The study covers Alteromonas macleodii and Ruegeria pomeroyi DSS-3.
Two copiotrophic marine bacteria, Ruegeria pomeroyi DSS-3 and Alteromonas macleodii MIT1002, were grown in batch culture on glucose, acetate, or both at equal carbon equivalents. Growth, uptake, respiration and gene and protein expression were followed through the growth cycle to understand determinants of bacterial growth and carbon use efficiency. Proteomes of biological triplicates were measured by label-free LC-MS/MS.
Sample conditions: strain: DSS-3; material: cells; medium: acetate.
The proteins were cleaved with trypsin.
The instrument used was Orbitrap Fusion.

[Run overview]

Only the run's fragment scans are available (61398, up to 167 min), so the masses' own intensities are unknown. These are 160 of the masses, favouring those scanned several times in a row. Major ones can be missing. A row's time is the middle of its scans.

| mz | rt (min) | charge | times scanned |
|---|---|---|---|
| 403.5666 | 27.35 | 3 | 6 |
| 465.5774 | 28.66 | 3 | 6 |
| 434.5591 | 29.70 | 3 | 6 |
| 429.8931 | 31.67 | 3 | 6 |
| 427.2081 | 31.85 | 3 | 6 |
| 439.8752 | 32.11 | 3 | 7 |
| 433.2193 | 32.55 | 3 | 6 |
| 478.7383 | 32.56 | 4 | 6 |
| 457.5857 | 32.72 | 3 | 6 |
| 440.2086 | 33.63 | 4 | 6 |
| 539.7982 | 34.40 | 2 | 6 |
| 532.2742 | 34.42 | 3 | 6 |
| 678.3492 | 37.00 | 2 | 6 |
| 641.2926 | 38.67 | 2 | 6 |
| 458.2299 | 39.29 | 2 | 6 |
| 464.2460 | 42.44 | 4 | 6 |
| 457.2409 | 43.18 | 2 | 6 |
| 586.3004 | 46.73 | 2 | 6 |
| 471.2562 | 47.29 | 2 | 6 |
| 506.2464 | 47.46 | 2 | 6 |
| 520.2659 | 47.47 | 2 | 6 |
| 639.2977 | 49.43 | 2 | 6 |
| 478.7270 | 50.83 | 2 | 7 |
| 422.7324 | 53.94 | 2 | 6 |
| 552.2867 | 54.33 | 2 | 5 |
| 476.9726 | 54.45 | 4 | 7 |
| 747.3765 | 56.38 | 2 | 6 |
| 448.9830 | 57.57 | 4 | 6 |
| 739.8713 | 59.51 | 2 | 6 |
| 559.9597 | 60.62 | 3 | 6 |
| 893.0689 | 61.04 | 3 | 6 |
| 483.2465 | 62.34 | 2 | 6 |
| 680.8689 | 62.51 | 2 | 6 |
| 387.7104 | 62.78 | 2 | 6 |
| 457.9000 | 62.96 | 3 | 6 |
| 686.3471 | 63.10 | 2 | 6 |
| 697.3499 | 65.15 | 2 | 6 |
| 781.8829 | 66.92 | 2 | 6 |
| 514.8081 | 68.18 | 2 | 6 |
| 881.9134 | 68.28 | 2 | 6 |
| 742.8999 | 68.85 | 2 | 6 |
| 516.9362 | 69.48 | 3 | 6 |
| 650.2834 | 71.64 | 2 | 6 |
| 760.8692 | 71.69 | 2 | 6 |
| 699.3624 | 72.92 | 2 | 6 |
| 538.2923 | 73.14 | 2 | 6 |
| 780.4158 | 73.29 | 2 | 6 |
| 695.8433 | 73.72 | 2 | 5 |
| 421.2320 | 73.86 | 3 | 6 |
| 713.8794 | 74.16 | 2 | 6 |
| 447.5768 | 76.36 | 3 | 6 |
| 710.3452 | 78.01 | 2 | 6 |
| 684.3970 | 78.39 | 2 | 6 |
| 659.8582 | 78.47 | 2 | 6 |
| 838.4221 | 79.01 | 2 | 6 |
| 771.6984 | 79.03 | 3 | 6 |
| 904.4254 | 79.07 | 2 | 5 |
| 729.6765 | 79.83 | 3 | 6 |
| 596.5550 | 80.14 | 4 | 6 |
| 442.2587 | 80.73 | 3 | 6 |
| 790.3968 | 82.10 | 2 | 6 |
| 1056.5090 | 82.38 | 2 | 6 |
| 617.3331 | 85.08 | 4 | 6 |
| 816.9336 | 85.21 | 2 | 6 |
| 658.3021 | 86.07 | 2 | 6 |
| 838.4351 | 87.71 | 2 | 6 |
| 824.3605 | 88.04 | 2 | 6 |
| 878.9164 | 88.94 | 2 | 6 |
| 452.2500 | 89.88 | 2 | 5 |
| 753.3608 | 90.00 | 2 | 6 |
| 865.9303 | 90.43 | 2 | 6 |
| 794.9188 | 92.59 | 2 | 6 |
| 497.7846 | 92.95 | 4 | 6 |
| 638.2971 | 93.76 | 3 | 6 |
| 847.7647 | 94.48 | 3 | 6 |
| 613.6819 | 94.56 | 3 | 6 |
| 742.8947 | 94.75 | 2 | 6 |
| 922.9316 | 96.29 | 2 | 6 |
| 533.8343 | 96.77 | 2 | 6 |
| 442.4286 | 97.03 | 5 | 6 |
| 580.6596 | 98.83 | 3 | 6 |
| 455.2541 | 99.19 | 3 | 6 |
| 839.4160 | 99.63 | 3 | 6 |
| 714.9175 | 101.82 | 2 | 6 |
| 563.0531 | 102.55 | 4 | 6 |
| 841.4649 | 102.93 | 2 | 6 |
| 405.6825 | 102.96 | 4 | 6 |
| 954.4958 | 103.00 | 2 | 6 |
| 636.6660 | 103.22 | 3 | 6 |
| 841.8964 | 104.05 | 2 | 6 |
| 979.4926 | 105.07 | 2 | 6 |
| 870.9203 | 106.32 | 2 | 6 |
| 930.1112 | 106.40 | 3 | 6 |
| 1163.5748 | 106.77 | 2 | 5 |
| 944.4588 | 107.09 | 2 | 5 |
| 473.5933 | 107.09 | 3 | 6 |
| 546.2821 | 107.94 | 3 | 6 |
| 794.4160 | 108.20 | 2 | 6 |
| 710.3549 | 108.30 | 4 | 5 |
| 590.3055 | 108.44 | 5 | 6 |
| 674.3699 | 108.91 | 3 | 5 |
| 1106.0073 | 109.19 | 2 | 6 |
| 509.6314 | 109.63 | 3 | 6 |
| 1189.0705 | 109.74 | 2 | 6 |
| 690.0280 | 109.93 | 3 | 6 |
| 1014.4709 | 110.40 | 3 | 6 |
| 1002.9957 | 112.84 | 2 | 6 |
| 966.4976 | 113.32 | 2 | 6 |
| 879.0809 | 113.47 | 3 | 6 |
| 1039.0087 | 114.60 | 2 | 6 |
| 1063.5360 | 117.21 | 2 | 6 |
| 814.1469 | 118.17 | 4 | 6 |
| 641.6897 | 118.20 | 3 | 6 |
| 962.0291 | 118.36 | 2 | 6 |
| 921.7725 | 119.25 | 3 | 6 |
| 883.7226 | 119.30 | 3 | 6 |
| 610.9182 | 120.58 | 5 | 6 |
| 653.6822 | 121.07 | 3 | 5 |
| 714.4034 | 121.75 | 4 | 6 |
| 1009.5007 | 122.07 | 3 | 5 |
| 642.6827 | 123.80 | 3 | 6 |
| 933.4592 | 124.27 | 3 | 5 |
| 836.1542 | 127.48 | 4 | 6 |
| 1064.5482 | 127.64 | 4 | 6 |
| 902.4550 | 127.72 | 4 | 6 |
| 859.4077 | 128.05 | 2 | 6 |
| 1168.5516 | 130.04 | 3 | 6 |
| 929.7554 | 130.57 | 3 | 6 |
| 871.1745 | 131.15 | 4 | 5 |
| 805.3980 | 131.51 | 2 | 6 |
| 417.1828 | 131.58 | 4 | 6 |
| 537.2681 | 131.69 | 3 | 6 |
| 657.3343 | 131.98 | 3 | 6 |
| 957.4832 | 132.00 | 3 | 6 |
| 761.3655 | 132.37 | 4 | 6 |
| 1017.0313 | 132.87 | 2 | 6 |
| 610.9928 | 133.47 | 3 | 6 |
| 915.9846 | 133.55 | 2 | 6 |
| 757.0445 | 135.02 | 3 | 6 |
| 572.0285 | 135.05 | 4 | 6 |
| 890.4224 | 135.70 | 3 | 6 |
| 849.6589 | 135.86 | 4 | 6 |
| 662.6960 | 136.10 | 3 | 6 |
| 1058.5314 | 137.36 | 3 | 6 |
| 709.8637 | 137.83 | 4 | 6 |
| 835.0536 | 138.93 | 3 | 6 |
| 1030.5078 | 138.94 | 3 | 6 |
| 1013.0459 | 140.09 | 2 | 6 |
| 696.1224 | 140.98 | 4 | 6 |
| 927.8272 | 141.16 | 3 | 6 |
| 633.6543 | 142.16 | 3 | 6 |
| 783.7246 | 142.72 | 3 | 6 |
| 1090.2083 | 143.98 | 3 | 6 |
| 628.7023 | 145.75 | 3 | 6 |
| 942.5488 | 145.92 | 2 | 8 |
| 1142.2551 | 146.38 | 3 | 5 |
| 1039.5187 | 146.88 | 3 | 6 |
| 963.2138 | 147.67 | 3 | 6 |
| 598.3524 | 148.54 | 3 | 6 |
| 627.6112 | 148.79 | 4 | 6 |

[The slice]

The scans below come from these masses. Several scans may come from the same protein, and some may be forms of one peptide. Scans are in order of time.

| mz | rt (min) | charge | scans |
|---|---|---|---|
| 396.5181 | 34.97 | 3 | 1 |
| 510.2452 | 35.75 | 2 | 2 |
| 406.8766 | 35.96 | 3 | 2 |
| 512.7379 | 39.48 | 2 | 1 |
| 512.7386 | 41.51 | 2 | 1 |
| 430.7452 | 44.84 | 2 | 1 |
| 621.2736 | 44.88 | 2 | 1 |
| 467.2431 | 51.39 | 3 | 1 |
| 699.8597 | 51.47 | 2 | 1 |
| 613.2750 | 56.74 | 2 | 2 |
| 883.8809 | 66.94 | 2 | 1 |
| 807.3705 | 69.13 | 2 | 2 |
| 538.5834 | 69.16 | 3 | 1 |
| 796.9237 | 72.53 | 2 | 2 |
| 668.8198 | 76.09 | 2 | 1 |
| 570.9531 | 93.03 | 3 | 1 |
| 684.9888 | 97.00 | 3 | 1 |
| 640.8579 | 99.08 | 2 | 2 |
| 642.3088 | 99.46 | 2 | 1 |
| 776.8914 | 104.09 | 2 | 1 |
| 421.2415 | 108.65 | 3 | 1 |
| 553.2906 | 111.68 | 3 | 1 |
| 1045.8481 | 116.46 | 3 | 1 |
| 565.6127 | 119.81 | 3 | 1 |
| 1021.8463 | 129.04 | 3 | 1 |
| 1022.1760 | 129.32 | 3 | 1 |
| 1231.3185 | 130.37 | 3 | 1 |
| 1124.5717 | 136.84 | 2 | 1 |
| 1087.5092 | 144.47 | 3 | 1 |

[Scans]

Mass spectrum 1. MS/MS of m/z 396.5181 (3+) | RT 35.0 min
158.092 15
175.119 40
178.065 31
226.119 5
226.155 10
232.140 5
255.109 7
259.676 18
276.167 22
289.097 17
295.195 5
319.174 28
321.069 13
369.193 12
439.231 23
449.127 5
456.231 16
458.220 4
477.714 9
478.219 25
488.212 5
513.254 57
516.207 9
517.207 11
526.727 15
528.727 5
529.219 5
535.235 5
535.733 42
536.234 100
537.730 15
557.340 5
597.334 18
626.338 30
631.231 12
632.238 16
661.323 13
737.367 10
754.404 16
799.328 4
Peak labels: 175.119 [y1 +R]; 232.140 [y2 +G]; 319.174 [y3 +S]; 456.231 [y4 +H]; 513.254 [y5 +G]; 626.338 [y6 +I]; 537.730 [y9++ +C(+57.02)C(+57.02)Q]; 158.092 [y1-NH3]; 737.367 [y7-NH3]; 369.193 [y7-NH3++]; 528.727 [y9-H2O++]; 529.219 [y9-NH3++]; 449.127 [int(C(+57.02)C(+57.02)Q)]
Rank 1: IC(+57.02)C(+57.02)QIGHSGR
Confidence: 0.99

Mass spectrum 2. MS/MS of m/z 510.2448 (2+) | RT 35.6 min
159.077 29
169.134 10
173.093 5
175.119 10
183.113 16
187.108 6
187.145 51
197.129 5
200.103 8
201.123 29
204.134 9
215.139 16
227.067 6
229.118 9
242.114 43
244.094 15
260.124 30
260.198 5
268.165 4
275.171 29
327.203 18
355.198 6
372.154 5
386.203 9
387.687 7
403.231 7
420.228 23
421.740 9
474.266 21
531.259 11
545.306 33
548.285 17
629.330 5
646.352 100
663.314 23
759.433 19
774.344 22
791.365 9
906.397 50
Peak labels: 260.198 [y2 +IK]; 420.228 [y3 +C(+57.02)]; 548.285 [y4 +Q]; 663.314 [y5 +D]; 791.365 [y6 +Q]; 906.397 [y7 +D]; 229.118 [b2 +ID]; 531.259 [y4-NH3]; 774.344 [y6-NH3]; 201.123 [a2]; 372.154 [int(QDQ)]
Rank 1: IDQDQC(+57.02)IK
Confidence: 0.99
Further peaks fit a co-eluting peptide: SATITAAQAGK [z=2] - 159.077 [b2]; 204.134 [y2]; 260.124 [b3]; 275.171 [y3]; 403.231 [y4]; 474.266 [y5]; 545.306 [y6]; 646.352 [y7]; 759.433 [y8]

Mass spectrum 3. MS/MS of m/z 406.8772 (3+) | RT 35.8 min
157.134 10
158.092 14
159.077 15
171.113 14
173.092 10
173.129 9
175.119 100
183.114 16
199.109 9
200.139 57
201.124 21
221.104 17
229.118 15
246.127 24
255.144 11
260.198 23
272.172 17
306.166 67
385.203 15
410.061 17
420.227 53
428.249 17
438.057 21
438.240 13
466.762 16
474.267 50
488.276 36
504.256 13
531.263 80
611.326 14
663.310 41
Compared with scan 2, this peptide measures about 199.13 Da heavier. Shared peaks include that scan's y2, y3 and y5. Shifted by that mass: scan 2's b2 to 428.249 (b4 here).
Peak labels: 260.198 [y2 +IK]; 420.227 [y3 +C(+57.02)]; 663.310 [y5 +DQ]; 200.139 [b2 +AK]; 428.249 [b4 +ID]; 531.263 [y4-NH3]; 183.114 [b2-NH3]
Rank 1: AKIDQDQC(+57.02)IK
Confidence: 0.99

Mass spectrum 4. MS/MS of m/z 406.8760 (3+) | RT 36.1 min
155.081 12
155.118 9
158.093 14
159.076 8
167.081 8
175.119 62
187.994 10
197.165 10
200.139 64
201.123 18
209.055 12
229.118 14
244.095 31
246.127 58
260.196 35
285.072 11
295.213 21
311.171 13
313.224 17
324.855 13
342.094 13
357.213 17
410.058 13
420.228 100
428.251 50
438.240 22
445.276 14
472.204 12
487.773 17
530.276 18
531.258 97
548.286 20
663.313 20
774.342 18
Same precursor as scan 3 and at about the same time. The peaks in common include scan 3's b2, b4, y2, y3 and y5.
Peak labels: 260.196 [y2 +IK]; 420.228 [y3 +C(+57.02)]; 548.286 [y4 +Q]; 663.313 [y5 +D]; 200.139 [b2 +AK]; 313.224 [b3 +I]; 428.251 [b4 +D]; 530.276 [y4-H2O]; 531.258 [y4-NH3]; 774.342 [y6-NH3]; 295.213 [b3-H2O]; 201.123 [int(ID-CO)]; 229.118 [int(ID)]; 244.095 [int(DQ)]; 357.213 [int(KID)]; 472.204 [int(IDQD)]
Rank 1: AKIDQDQC(+57.02)IK
Confidence: 0.99

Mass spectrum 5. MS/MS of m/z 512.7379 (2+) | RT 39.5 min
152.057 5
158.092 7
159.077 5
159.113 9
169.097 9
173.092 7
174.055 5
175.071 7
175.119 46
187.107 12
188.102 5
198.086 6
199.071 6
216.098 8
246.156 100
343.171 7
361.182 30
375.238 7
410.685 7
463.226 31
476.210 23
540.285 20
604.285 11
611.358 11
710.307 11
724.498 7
Peak labels: 175.119 [y1 +R]; 246.156 [y2 +A]; 361.182 [y3 +D]; 476.210 [y4 +D]; 710.307 [y6 +SF]; 187.107 [b2 +VS]; 158.092 [y1-NH3]; 343.171 [y3-H2O]; 410.685 [y7-H2O++]; 169.097 [b2-H2O]; 159.113 [a2]; 188.102 [int(SQ-CO)]; 198.086 [int(SQ-H2O)]; 216.098 [int(SQ)]
Rank 1: VSQSFDDAR
Confidence: 0.99

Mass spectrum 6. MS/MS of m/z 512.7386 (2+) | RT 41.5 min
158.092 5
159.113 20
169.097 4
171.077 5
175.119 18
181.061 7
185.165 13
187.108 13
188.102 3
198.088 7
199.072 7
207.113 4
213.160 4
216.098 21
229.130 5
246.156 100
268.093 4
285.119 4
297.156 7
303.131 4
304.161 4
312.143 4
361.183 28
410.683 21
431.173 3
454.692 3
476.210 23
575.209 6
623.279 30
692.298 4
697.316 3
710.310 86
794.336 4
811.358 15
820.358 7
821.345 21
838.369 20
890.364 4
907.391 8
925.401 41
Same precursor as scan 5, but 2 min later. The peaks in common include that scan's b2, y1, y2, y3, y4 and y6.
Peak labels: 175.119 [y1 +R]; 246.156 [y2 +A]; 361.183 [y3 +D]; 476.210 [y4 +D]; 623.279 [y5 +F]; 312.143 [y5++]; 710.310 [y6 +S]; 838.369 [y7 +Q]; 925.401 [y8 +S]; 187.108 [b2 +VS]; 158.092 [y1-NH3]; 229.130 [y2-NH3]; 692.298 [y6-H2O]; 820.358 [y7-H2O]; 821.345 [y7-NH3]; 410.683 [y7-H2O++]; 907.391 [y8-H2O]; 454.692 [y8-NH3++]; 169.097 [b2-H2O]; 297.156 [b3-H2O]; 159.113 [a2]; 188.102 [int(SQ-CO)]; 198.088 [int(SQ-H2O)]; 216.098 [int(SQ)]; 285.119 [int(SQS-H2O)]; 303.131 [int(SQS)]
Rank 1: VSQSFDDAR
Confidence: 0.99

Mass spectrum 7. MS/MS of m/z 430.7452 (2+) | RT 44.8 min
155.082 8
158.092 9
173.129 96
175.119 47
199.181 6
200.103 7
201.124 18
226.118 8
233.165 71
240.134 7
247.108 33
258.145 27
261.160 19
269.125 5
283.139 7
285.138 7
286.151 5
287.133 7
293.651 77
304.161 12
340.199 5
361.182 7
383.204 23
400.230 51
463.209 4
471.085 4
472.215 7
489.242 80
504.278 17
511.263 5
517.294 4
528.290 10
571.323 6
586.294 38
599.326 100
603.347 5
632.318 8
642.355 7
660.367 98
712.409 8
Peak labels: 175.119 [y1 +R]; 304.161 [y2 +E]; 504.278 [y4 +TV]; 603.347 [y5 +V]; 660.367 [y6 +G]; 201.124 [b2 +TV]; 258.145 [b3 +G]; 158.092 [y1-NH3]; 286.151 [y2-H2O]; 287.133 [y2-NH3]; 642.355 [y6-H2O]; 240.134 [b3-H2O]; 173.129 [a2]
Rank 1: TVGVTVER
Confidence: 0.99
Further peaks fit a co-eluting peptide: FIAQPGAR [z=2] - 261.160 [b2]; 400.230 [y4]; 528.290 [y5]; 599.326 [y6]; 712.409 [y7]

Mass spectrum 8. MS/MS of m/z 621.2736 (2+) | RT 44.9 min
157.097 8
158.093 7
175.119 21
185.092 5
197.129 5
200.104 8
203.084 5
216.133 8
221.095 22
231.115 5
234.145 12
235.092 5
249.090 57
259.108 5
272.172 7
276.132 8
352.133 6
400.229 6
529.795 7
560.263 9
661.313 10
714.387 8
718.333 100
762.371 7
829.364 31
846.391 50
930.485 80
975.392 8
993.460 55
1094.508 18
Peak labels: 272.172 [y2 +RP]; 400.229 [y3 +Q]; 560.263 [y4 +C(+57.02)]; 661.313 [y5 +T]; 718.333 [y6 +G]; 846.391 [y7 +Q]; 993.460 [y8 +F]; 1094.508 [y9 +T]; 249.090 [b2 +M(+15.99)T]; 829.364 [y7-NH3]; 185.092 [b2-CH4SO]; 221.095 [a2]
Rank 1: M(+15.99)TFQGTC(+57.02)QRP
Confidence: 0.99

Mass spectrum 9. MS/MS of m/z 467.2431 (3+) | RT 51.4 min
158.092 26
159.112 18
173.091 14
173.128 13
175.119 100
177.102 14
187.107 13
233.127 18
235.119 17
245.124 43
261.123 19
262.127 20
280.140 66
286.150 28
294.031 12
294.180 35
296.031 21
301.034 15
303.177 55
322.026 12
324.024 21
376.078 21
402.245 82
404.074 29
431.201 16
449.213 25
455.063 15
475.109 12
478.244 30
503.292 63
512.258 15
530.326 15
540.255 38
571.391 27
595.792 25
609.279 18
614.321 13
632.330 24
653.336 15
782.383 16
Peak labels: 175.119 [y1 +R]; 303.177 [y2 +Q]; 402.245 [y3 +V]; 503.292 [y4 +T]; 632.330 [y5 +E]; 280.140 [b3 +AAH]; 540.255 [b5 +PY]; 653.336 [b6 +L]; 158.092 [y1-NH3]; 286.150 [y2-NH3]; 614.321 [y5-H2O]; 262.127 [b3-H2O]; 512.258 [a5]; 233.127 [int(PY-CO)]; 235.119 [int(HP)]; 261.123 [int(PY)]
Rank 1: AAHPYLNETVQR selected as M+1
Confidence: 0.99

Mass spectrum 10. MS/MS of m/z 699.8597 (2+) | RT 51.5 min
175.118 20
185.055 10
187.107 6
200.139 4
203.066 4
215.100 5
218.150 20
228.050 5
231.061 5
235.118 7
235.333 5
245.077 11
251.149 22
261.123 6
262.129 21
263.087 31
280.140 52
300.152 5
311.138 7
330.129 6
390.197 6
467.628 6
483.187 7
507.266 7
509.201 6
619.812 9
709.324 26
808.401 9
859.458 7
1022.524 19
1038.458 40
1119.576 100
Peak labels: 175.118 [y1 +R]; 859.458 [y7]; 1022.524 [y8 +Y]; 1119.576 [y9 +P]; 280.140 [b3 +AAH]; 619.812 [y10-H2O++]; 262.129 [b3-H2O]; 235.118 [int(HP)]; 261.123 [int(PY)]
Rank 1: AAHPYLNETVQR
Confidence: 0.90

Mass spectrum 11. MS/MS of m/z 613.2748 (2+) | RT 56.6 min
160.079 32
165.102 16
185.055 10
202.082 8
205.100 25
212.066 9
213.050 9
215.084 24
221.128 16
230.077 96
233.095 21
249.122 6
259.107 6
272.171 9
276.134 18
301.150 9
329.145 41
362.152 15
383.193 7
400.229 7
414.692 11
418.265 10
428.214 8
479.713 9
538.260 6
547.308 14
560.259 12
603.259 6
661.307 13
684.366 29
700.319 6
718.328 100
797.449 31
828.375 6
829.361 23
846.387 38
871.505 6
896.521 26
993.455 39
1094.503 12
Relative to scan 8, the neutral mass is about 16.00 Da lighter. Recurring here: that scan's y2, y3, y4, y5, y6, y7, y8 and y9. Moved by the same mass: scan 8's b2 to 233.095.
Peak labels: 272.171 [y2 +RP]; 400.229 [y3 +Q]; 560.259 [y4 +C(+57.02)]; 661.307 [y5 +T]; 718.328 [y6 +G]; 846.387 [y7 +Q]; 993.455 [y8 +F]; 1094.503 [y9 +T]; 233.095 [b2 +MT]; 700.319 [y6-H2O]; 828.375 [y7-H2O]; 829.361 [y7-NH3]; 414.692 [y7-H2O++]; 215.084 [b2-H2O]; 362.152 [b3-H2O]; 205.100 [a2]; 221.128 [int(TF-CO)]; 249.122 [int(TF)]; 276.134 [int(FQ)]
Rank 1: MTFQGTC(+57.02)QRP
Confidence: 0.99
Further peaks fit a co-eluting peptide: DNVVIHEGTLK [z=2] - 230.077 [b2]; 329.145 [b3]; 418.265 [y4]; 428.214 [b4]; 547.308 [y5]; 684.366 [y6]; 797.449 [y7]; 896.521 [y8]

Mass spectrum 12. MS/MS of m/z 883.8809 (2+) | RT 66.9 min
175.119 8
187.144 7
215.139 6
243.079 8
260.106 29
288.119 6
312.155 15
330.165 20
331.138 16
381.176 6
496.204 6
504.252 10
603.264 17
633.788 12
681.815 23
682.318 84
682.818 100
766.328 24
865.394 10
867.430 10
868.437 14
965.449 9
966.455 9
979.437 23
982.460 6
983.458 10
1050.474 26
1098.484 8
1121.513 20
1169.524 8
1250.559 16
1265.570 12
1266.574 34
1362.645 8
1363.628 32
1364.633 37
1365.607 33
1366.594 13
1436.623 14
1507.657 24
Peak labels: 175.119 [y1 +R]; 603.264 [y6]; 766.328 [y7 +Y]; 865.394 [y8 +V]; 979.437 [y9 +N]; 1050.474 [y10 +A]; 1121.513 [y11 +A]; 1250.559 [y12 +E]; 1436.623 [y14 +AD]; 1507.657 [y15 +A]; 260.106 [b2 +MQ]; 243.079 [b2-NH3]
Rank 1: MQAADEAANVYGGC(+57.02)GPR
Confidence: 0.99

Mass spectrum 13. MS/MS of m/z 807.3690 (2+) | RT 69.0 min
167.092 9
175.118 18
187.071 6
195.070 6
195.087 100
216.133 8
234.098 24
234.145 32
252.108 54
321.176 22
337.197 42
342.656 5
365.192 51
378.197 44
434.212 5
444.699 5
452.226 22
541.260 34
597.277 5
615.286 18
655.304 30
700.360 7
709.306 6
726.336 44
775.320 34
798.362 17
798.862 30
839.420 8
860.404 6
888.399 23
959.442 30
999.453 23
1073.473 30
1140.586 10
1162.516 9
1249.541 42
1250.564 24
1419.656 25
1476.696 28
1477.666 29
Peak labels: 234.145 [y2 +SK]; 321.176 [y3 +S]; 378.197 [y4 +G]; 541.260 [y5 +Y]; 655.304 [y6 +N]; 726.336 [y7 +A]; 839.420 [y8 +I]; 999.453 [y9 +C(+57.02)]; 1162.516 [y10 +Y]; 1249.541 [y11 +S]; 1419.656 [y13 +GI]; 195.087 [b2 +HG]; 252.108 [b3 +G]; 365.192 [b4 +I]; 452.226 [b5 +S]; 615.286 [b6 +Y]; 775.320 [b7 +C(+57.02)]; 888.399 [b8 +I]; 444.699 [b8++]; 959.442 [b9 +A]; 1073.473 [b10 +N]; 216.133 [y2-H2O]; 709.306 [y7-NH3]; 234.098 [b3-H2O]; 434.212 [b5-H2O]; 597.277 [b6-H2O]; 167.092 [a2]; 337.197 [a4]; 860.404 [a8]; 798.362 [precursor-H2O++]; 798.862 [precursor-NH3++]
Rank 1: HGGISYC(+57.02)IANYGSSK
Confidence: 0.99

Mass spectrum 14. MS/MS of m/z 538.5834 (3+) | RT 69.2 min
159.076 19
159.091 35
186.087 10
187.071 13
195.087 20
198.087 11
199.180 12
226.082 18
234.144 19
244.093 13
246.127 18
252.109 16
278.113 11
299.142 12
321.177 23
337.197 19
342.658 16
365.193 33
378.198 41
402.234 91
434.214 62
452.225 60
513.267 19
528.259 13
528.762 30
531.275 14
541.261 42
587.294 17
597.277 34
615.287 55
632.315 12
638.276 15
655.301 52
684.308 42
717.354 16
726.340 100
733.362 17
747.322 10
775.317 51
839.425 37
Same neutral mass as scan 13, at another charge and at about the same time. Recurring here: that scan's b7, y2, y3, y4, y5, y6, y7 and y8.
Peak labels: 234.144 [y2 +SK]; 321.177 [y3 +S]; 378.198 [y4 +G]; 541.261 [y5 +Y]; 655.301 [y6 +N]; 726.340 [y7 +A]; 839.425 [y8 +I]; 195.087 [b2 +HG]; 252.109 [b3 +G]; 365.193 [b4 +I]; 452.225 [b5 +S]; 615.287 [b6 +Y]; 775.317 [b7 +C(+57.02)]; 638.276 [y6-NH3]; 434.214 [b5-H2O]; 597.277 [b6-H2O]; 299.142 [b6-H2O++]; 337.197 [a4]; 587.294 [a6]; 747.322 [a7]; 186.087 [int(AN)]; 278.113 [int(NY)]
Rank 1: HGGISYC(+57.02)IANYGSSK
Confidence: 0.99

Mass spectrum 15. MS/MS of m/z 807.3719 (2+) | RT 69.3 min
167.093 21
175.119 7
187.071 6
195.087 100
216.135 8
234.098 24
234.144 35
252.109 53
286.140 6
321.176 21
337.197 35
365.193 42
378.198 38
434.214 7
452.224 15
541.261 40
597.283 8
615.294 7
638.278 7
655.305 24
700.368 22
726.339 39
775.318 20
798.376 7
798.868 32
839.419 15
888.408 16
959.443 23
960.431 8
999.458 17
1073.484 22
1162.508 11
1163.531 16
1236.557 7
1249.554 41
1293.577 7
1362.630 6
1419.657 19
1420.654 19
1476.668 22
The same neutral mass as scan 14, in a different charge state and at about the same time. The peaks in common include scan 14's b7, y2, y3, y4, y5, y6, y7 and y8.
Peak labels: 234.144 [y2 +SK]; 321.176 [y3 +S]; 378.198 [y4 +G]; 541.261 [y5 +Y]; 655.305 [y6 +N]; 726.339 [y7 +A]; 839.419 [y8 +I]; 999.458 [y9 +C(+57.02)]; 1162.508 [y10 +Y]; 1249.554 [y11 +S]; 1362.630 [y12 +I]; 1419.657 [y13 +G]; 1476.668 [y14 +G]; 195.087 [b2 +HG]; 252.109 [b3 +G]; 365.193 [b4 +I]; 452.224 [b5 +S]; 615.294 [b6 +Y]; 775.318 [b7 +C(+57.02)]; 888.408 [b8 +I]; 959.443 [b9 +A]; 1073.484 [b10 +N]; 1236.557 [b11 +Y]; 1293.577 [b12 +G]; 216.135 [y2-H2O]; 638.278 [y6-NH3]; 234.098 [b3-H2O]; 434.214 [b5-H2O]; 597.283 [b6-H2O]; 167.093 [a2]; 337.197 [a4]; 798.376 [precursor-H2O++]; 798.868 [precursor-NH3++]; 1420.654 [y13 isotope]
Rank 1: HGGISYC(+57.02)IANYGSSK
Confidence: 0.99

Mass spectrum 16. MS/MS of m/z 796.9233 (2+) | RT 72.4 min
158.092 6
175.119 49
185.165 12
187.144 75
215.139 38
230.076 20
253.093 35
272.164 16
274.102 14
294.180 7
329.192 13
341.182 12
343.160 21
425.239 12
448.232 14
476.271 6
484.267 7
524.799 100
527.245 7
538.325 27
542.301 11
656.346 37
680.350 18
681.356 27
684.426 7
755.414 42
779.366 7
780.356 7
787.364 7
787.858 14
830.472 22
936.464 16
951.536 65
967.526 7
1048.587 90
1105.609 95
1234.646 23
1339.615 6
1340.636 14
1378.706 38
Peak labels: 175.119 [y1 +R]; 329.192 [y3 +GP]; 542.301 [y5 +VN]; 656.346 [y6 +N]; 755.414 [y7 +V]; 951.536 [y9 +PV]; 476.271 [y9++]; 1048.587 [y10 +P]; 524.799 [y10++]; 1105.609 [y11 +G]; 1234.646 [y12 +E]; 1378.706 [y14 +GS]; 215.139 [b2 +TL]; 158.092 [y1-NH3]; 341.182 [b4-H2O]; 527.245 [b6-H2O]; 187.144 [a2]; 274.102 [int(GSE)]; 294.180 [int(PPV)]
Rank 1: TLGSEGPPVVNVNGPR
Confidence: 0.99

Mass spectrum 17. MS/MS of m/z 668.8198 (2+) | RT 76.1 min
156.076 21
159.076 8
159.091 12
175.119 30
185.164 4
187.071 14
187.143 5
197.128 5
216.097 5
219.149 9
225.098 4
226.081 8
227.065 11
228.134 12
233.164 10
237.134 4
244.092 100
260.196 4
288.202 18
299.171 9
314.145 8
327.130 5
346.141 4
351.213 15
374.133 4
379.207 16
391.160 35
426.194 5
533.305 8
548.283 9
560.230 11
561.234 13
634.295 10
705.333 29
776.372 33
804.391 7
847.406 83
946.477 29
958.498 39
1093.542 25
Peak labels: 175.119 [y1 +R]; 634.295 [y5]; 705.333 [y6 +A]; 776.372 [y7 +A]; 847.406 [y8 +A]; 946.477 [y9 +V]; 1093.542 [y10 +F]; 244.092 [b2 +DQ]; 391.160 [b3 +F]; 226.081 [b2-H2O]; 227.065 [b2-NH3]; 374.133 [b3-NH3]; 216.097 [a2]
Rank 1: DQFVAAAQMAER
Confidence: 0.99

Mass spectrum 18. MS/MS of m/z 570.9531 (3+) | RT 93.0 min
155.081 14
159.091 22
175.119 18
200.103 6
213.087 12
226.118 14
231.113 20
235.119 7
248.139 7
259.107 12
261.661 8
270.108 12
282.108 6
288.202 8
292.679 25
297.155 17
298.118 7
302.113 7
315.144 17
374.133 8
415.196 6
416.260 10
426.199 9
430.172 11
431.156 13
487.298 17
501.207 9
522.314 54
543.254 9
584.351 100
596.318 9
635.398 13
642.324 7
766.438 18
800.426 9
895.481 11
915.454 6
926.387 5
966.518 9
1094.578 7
Peak labels: 175.119 [y1 +R]; 288.202 [y2 +L]; 416.260 [y3 +Q]; 487.298 [y4 +A]; 584.351 [y5 +P]; 292.679 [y5++]; 800.426 [y7 +SE]; 915.454 [y8 +D]; 415.196 [b3 +IDW]; 543.254 [b4 +Q]; 642.324 [b5 +V]; 155.081 [int(GP)]; 200.103 [int(AQ)]; 213.087 [int(PD)]; 270.108 [int(GPD)]; 297.155 [int(PAQ)]; 302.113 [int(DW)]; 315.144 [int(WQ)]; 426.199 [int(EPAQ)]; 430.172 [int(DWQ)]; 159.091 [imm. W]
Rank 1: IDWQVGPDSEPAQLR
Confidence: 0.99
Further peaks fit a co-eluting peptide: QFDGAPGAAEMLPHIR [z=3] - 522.314 [y4]; 635.398 [y5]; 766.438 [y6]; 895.481 [y7]; 966.518 [y8]; 1094.578 [y10]

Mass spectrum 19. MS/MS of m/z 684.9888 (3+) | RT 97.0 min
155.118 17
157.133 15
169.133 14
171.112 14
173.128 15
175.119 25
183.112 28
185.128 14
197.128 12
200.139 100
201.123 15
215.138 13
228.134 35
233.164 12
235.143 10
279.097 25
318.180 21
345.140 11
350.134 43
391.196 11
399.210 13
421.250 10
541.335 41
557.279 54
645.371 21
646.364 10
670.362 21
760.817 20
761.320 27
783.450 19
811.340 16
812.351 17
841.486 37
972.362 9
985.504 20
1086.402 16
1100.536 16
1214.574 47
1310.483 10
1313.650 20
Peak labels: 175.119 [y1 +R]; 399.210 [y3 +HS]; 557.279 [y5 +GT]; 670.362 [y6 +I]; 783.450 [y7 +L]; 985.504 [y9 +SD]; 1100.536 [y10 +D]; 1214.574 [y11 +N]; 1313.650 [y12 +V]; 228.134 [b2 +NL]; 391.196 [b3 +Y]; 200.139 [a2]; 171.112 [int(IG)]; 279.097 [int(YD)]; 350.134 [int(YDA)]
Rank 1: NLYDAYVNDSDLIGTHSR
Confidence: 0.99

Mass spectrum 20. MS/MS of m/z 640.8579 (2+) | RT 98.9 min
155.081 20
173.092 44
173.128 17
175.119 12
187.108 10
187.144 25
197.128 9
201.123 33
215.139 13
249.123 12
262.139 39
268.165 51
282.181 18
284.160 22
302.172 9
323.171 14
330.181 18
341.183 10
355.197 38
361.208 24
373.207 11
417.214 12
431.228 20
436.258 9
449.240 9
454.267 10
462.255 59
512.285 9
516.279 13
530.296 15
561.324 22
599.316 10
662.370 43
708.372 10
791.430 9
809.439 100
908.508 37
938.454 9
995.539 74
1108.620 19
Peak labels: 262.139 [y2 +DK]; 361.208 [y3 +V]; 462.255 [y4 +T]; 561.324 [y5 +V]; 662.370 [y6 +T]; 809.439 [y7 +F]; 908.508 [y8 +V]; 995.539 [y9 +S]; 1108.620 [y10 +L]; 173.092 [b2 +AT]; 373.207 [b4 +LS]; 791.430 [y7-H2O]; 155.081 [b2-H2O]; 268.165 [b3-H2O]; 355.197 [b4-H2O]; 454.267 [b5-H2O]; 173.128 [int(LS-CO)]; 187.108 [int(SV)]; 187.144 [int(TL-CO)]; 197.128 [int(TL-H2O)]; 201.123 [int(LS)]; 215.139 [int(TL)]; 249.123 [int(FT)]; 284.160 [int(TLS-H2O)]; 302.172 [int(TLS)]; 449.240 [int(FTVT)]
Rank 1: ATLSVFTVTVDK
Confidence: 0.99

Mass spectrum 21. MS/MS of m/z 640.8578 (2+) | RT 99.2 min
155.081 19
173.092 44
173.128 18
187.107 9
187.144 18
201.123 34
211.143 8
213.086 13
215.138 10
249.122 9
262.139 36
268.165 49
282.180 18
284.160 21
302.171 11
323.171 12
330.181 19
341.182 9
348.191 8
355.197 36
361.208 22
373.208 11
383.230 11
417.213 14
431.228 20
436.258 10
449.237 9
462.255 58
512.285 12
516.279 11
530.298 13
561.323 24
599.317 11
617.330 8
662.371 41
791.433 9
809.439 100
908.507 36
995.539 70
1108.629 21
The same precursor as scan 20 and at about the same time. Recurring here: scan 20's y3, y4, y5, y6, y7, y8, y9 and y10.
Peak labels: 262.139 [y2 +DK]; 361.208 [y3 +V]; 462.255 [y4 +T]; 561.323 [y5 +V]; 662.371 [y6 +T]; 809.439 [y7 +F]; 908.507 [y8 +V]; 995.539 [y9 +S]; 1108.629 [y10 +L]; 173.092 [b2 +AT]; 373.208 [b4 +LS]; 791.433 [y7-H2O]; 155.081 [b2-H2O]; 268.165 [b3-H2O]; 355.197 [b4-H2O]; 173.128 [int(LS-CO)]; 187.107 [int(SV)]; 187.144 [int(TL-CO)]; 201.123 [int(LS)]; 215.138 [int(TL)]; 249.122 [int(FT)]; 284.160 [int(TLS-H2O)]; 302.171 [int(TLS)]; 330.181 [int(VFT-H2O)]; 348.191 [int(VFT)]; 449.237 [int(FTVT)]
Rank 1: ATLSVFTVTVDK
Confidence: 0.99

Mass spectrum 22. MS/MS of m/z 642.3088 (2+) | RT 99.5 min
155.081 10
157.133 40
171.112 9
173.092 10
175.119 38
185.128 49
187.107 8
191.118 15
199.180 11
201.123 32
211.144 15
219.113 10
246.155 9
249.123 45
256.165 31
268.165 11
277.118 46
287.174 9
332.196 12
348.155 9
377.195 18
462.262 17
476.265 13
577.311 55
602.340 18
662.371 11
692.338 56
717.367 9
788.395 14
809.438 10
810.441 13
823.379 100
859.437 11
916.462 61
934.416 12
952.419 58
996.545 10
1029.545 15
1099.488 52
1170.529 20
Peak labels: 175.119 [y1 +R]; 246.155 [y2 +A]; 377.195 [y3 +M]; 476.265 [y4 +V]; 577.311 [y5 +T]; 692.338 [y6 +D]; 823.379 [y7 +M]; 952.419 [y8 +E]; 1099.488 [y9 +F]; 1170.529 [y10 +A]; 185.128 [b2 +LA]; 332.196 [b3 +F]; 934.416 [y8-H2O]; 157.133 [a2]; 191.118 [int(AF-CO)]; 201.123 [int(TV)]; 219.113 [int(AF)]; 249.123 [int(FE-CO)]; 277.118 [int(FE)]; 348.155 [int(AFE)]
Rank 1: LAFEMDTVMAR
Confidence: 0.99
Further peaks fit a co-eluting peptide: AALIGAADAVWAR [z=2] - 256.165 [b3]; 602.340 [y5]; 717.367 [y6]; 859.437 [y8]; 916.462 [y9]; 1029.545 [y10]

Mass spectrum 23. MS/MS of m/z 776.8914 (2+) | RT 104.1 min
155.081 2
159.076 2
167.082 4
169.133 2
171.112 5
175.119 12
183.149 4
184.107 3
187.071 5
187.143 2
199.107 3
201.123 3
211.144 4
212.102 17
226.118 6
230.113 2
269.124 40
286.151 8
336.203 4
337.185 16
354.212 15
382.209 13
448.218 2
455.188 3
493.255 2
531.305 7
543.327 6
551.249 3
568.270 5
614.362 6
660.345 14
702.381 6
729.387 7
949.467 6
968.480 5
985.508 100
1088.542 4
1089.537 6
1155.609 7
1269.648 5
Peak labels: 175.119 [y1 +R]; 531.305 [y4 +WGI]; 660.345 [y5 +E]; 985.508 [y8 +PID]; 493.255 [y8++]; 1155.609 [y10 +GI]; 1269.648 [y11 +N]; 187.071 [b2 +GE]; 455.188 [b5 +PNG]; 568.270 [b6 +I]; 968.480 [y8-NH3]; 551.249 [b6-NH3]; 159.076 [a2]; 171.112 [int(GI)]; 183.149 [int(IP-CO)]; 184.107 [int(PN-CO)]; 211.144 [int(IP)]; 212.102 [int(PN)]; 269.124 [int(PNG)]; 382.209 [int(PNGI)]
Rank 1: GEPNGIPIDEWGIR
Confidence: 0.99

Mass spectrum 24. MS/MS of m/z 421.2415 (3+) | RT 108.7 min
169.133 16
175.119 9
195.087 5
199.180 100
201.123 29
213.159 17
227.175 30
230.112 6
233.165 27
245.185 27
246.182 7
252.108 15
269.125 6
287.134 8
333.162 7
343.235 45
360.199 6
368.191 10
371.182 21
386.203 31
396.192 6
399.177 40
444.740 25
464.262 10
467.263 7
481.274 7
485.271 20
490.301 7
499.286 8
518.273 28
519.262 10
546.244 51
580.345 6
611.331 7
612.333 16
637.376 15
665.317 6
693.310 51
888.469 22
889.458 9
Peak labels: 246.182 [y2 +VK]; 343.235 [y3 +P]; 490.301 [y4 +F]; 637.376 [y5 +F]; 888.469 [y8 +GGH]; 444.740 [y8++]; 518.273 [y9++ +F]; 227.175 [b2 +LL]; 199.180 [a2]; 252.108 [int(GGH)]; 399.177 [int(FGGH)]
Rank 1: LLFGGHFFPVK
Confidence: 0.99

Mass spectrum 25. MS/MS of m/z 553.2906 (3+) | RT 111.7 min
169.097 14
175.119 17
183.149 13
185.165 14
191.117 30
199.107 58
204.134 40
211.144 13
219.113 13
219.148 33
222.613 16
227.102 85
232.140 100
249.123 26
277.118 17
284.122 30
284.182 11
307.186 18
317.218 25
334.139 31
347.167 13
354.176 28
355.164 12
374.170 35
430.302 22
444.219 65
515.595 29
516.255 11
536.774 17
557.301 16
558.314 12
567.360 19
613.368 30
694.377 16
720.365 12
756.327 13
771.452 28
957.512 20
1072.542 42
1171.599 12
Peak labels: 204.134 [y2 +GK]; 317.218 [y3 +L]; 430.302 [y4 +L]; 567.360 [y5 +H]; 284.182 [y5++]; 771.452 [y7 +GF]; 957.512 [y9 +GE]; 1072.542 [y10 +D]; 536.774 [y10++]; 1171.599 [y11 +V]; 515.595 [y14+++ +PEF]; 211.144 [b2 +IP]; 183.149 [a2]; 334.139 [int(EGF)]; 374.170 [int(PEF)]
Rank 1: IPEFVDGEGFHLLGK
Confidence: 0.99

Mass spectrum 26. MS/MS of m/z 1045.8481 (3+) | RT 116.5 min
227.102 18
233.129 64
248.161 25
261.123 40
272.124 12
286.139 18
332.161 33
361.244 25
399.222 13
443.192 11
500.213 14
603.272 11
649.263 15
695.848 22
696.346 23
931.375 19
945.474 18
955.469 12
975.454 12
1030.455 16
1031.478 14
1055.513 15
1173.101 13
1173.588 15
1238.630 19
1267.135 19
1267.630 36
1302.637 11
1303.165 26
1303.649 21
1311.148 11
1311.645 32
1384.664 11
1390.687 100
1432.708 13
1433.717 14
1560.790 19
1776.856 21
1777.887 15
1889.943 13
Peak labels: 248.161 [y2 +TK]; 361.244 [y3 +L]; 1055.513 [y9]; 1390.687 [y12 +PTH]; 695.848 [y12++]; 1560.790 [y14 +GI]; 1776.856 [y16 +SE]; 1889.943 [y17 +L]; 945.474 [y17++]; 1173.101 [y21++]; 1238.630 [y22++ +M]; 1267.135 [y23++ +G]; 1302.637 [y24++ +A]; 1432.708 [y26++ +PY]; 955.469 [y26+++]; 272.124 [b3 +AAE]; 603.272 [b6 +PYA]; 227.102 [int(EP)]; 233.129 [int(PY-CO)]; 261.123 [int(PY)]; 332.161 [int(PYA)]; 649.263 [int(PYAGME)]; 696.346 [y12++ isotope]; 1267.630 [y23++ isotope]
Rank 1: AAEPYAGMEINVLSEGIPTHSYESEVLTK
Confidence: 0.90

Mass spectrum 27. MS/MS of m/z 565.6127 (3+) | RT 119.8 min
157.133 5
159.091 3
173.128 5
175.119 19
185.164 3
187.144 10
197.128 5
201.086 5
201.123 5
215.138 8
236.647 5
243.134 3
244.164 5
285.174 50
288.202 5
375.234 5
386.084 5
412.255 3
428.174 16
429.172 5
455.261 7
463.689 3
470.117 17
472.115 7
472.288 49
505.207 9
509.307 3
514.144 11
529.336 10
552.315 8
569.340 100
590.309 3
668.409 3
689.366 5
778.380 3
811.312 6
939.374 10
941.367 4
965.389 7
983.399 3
Peak labels: no assignments
Rank 1: no reliable match

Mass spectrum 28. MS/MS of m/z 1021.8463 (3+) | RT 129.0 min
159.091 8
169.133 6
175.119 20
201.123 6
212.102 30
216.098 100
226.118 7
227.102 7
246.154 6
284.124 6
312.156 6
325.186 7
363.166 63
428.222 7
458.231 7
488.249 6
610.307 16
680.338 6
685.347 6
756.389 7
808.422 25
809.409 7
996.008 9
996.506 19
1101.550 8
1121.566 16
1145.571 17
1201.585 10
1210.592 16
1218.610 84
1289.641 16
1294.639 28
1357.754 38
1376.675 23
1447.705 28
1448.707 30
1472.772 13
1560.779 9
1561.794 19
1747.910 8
Peak labels: 175.119 [y1 +R]; 680.338 [y5]; 808.422 [y6 +K]; 1121.566 [y9 +PTD]; 1218.610 [y10 +P]; 1289.641 [y11 +A]; 1376.675 [y12 +S]; 1447.705 [y13 +A]; 1560.779 [y14 +L]; 996.008 [y17++ +PFW]; 1101.550 [y19++ +PN]; 1294.639 [y23++]; 216.098 [b2 +TN]; 363.166 [b3 +F]; 1201.585 [y10-NH3]; 458.231 [b4-H2O]; 212.102 [int(PN)]; 159.091 [imm. W]; 996.506 [y17++ isotope]; 1448.707 [y13 isotope]
Rank 1: TNFLGIESPNPFWLASAPPTDKEYNVR
Confidence: 0.99

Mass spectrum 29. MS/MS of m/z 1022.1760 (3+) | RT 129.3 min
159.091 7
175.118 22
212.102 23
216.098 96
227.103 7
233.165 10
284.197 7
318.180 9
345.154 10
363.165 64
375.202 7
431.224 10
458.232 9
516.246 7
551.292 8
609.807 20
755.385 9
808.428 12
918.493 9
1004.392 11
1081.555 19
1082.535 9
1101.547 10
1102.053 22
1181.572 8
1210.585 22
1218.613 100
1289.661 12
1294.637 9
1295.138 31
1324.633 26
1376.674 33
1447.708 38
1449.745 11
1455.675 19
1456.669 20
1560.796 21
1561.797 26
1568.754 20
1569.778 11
Peak labels: no assignments
Rank 1: no reliable match
Several fragments fit a peptide of similar m/z: TNFLGIESPNPFWLASAPPTDKEYNVR [z=3] - 175.118 [y1]; 216.098 [b2]; 363.165 [b3]; 551.292 [y4]; 808.428 [y6]; 1218.613 [y10]; 1376.674 [y12]; 1560.796 [y14]

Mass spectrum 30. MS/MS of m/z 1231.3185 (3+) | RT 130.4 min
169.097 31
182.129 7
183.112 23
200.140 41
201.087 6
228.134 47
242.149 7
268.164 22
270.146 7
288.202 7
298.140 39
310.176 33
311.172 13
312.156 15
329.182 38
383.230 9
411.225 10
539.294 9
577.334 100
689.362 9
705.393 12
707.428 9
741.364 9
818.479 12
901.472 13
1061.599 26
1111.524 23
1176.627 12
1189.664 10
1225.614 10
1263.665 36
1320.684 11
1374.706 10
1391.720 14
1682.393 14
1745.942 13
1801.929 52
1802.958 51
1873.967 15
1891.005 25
Peak labels: no assignments
Rank 1: unassigned

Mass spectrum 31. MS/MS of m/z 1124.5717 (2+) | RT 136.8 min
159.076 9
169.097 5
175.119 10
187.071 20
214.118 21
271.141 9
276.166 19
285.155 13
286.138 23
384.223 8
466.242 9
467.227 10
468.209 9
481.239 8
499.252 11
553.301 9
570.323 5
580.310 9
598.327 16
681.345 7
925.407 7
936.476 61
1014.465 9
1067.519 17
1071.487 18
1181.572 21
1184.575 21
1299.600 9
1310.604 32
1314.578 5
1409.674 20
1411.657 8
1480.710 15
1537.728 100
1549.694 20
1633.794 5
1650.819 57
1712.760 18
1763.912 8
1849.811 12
Peak labels: 175.119 [y1 +R]; 276.166 [y2 +T]; 936.476 [y8]; 1067.519 [y9 +M]; 1181.572 [y10 +N]; 1310.604 [y11 +E]; 1409.674 [y12 +V]; 1480.710 [y13 +A]; 1537.728 [y14 +G]; 1650.819 [y15 +I]; 1763.912 [y16 +I]; 214.118 [b2 +VN]; 1633.794 [y15-NH3]; 466.242 [b5-H2O]; 467.227 [b5-NH3]; 580.310 [b6-NH3]; 159.076 [int(GT)]; 271.141 [int(NVG)]; 285.155 [int(GNI)]; 384.223 [int(VGNI)]
Rank 1: VNVGNIIGAVENMPGTYLETR selected as M+1
Confidence: 0.90
Further peaks fit a co-eluting peptide: DAVAGSNMNEGGSYGIHYSYDLGGGASFEAGYR [z=3] - 187.071 [b2]; 286.138 [b3]; 1014.465 [y10]; 1071.487 [y11]; 1184.575 [y12]; 1299.600 [y13]; 1549.694 [y15]; 1712.760 [y16]; 1849.811 [y17]

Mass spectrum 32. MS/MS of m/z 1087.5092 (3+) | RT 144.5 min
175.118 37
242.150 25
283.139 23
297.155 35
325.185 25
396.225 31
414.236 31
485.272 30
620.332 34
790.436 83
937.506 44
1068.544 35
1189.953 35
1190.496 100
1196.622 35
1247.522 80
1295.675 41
Peak labels: no assignments
Rank 1: no peptide assigned

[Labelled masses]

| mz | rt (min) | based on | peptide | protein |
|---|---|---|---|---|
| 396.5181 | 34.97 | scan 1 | IC(+57.02)C(+57.02)QIGHSGR | Anthraniloyl-CoA monooxygenase (Q5LKH4) |
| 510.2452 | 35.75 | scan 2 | IDQDQC(+57.02)IK | dihydrouracil dehydrogenase (NAD(+)) (Q5LSJ1) |
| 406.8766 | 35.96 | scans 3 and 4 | AKIDQDQC(+57.02)IK | dihydrouracil dehydrogenase (NAD(+)) (Q5LSJ1) |
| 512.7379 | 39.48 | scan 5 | VSQSFDDAR | Lipoprotein (Q5LPS3) |
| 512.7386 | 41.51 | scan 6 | VSQSFDDAR | Lipoprotein (Q5LPS3) |
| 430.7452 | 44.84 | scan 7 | TVGVTVER | YgjP-like metallopeptidase domain-containing protein (Q5LPW3) |
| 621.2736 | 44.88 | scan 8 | M(+15.99)TFQGTC(+57.02)QRP | Lipoprotein (Q5LPS3) |
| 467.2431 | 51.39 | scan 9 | AAHPYLNETVQR selected as M+1 | YgjP-like metallopeptidase domain-containing protein (Q5LPW3) |
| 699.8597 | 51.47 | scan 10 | AAHPYLNETVQR | YgjP-like metallopeptidase domain-containing protein (Q5LPW3) |
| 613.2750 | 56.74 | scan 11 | MTFQGTC(+57.02)QRP | Lipoprotein (Q5LPS3) |
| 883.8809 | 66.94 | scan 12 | MQAADEAANVYGGC(+57.02)GPR | Sugar ABC transporter, periplasmic sugar-binding protein (Q5LVT7) |
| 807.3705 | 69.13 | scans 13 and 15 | HGGISYC(+57.02)IANYGSSK | Lipoprotein (Q5LPS3) |
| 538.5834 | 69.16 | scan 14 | HGGISYC(+57.02)IANYGSSK | Lipoprotein (Q5LPS3) |
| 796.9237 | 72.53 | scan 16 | TLGSEGPPVVNVNGPR | dihydrouracil dehydrogenase (NAD(+)) (Q5LSJ1) |
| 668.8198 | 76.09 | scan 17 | DQFVAAAQMAER | Anthraniloyl-CoA monooxygenase (Q5LKH4) |
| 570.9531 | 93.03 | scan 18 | IDWQVGPDSEPAQLR | Lipoprotein (Q5LPS3) |
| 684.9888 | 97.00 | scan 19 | NLYDAYVNDSDLIGTHSR | Sugar ABC transporter, periplasmic sugar-binding protein (Q5LVT7) |
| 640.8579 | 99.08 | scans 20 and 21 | ATLSVFTVTVDK | Lipoprotein (Q5LPS3) |
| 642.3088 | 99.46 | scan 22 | LAFEMDTVMAR | Sugar ABC transporter, periplasmic sugar-binding protein (Q5LVT7) |
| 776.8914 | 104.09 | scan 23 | GEPNGIPIDEWGIR | Sugar ABC transporter, periplasmic sugar-binding protein (Q5LVT7) |
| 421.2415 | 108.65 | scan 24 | LLFGGHFFPVK | Lipoprotein (Q5LPS3) |
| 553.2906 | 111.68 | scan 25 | IPEFVDGEGFHLLGK | YgjP-like metallopeptidase domain-containing protein (Q5LPW3) |
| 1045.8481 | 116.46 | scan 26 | AAEPYAGMEINVLSEGIPTHSYESEVLTK | Sugar ABC transporter, periplasmic sugar-binding protein (Q5LVT7) |
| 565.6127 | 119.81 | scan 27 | unknown | - |
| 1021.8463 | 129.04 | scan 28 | TNFLGIESPNPFWLASAPPTDKEYNVR | dihydrouracil dehydrogenase (NAD(+)) (Q5LSJ1) |
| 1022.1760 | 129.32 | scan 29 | unknown | - |
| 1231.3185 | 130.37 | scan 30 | unknown | - |
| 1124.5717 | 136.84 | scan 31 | VNVGNIIGAVENMPGTYLETR selected as M+1 | Outer membrane porin (Q5LMY2) |
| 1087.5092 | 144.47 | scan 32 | unknown | - |

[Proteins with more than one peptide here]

- Scans 1 and 17: 2 peptides of Anthraniloyl-CoA monooxygenase (SPOA0407, Q5LKH4). These scans cover residues 489-498 and 548-559 of its 764 residues.
- Scans 2, 3, 4, 16 and 28: 4 peptides of dihydrouracil dehydrogenase (NAD(+)) (SPO1777, Q5LSJ1). These scans cover residues 6-32, 46-61 and 340-349 of its 434 residues.
- Scans 5, 6, 8, 11, 13, 14, 15, 18, 20, 21 and 24: 6 peptides of Lipoprotein (SPO2776, Q5LPS3). These scans cover residues 40-50, 58-78, 83-112 and 118-127 of its 127 residues.
- Scans 7, 9, 10 and 25: 3 peptides of YgjP-like metallopeptidase domain-containing protein (SPO3899, Q5LPW3). These scans cover residues 22-29, 75-89 and 136-147 of its 237 residues.
- Scans 12, 19, 22, 23 and 26: 5 peptides of Sugar ABC transporter, periplasmic sugar-binding protein (SPO0608, Q5LVT7). These scans cover residues 70-98, 131-148, 284-297 and 523-550 of its 592 residues.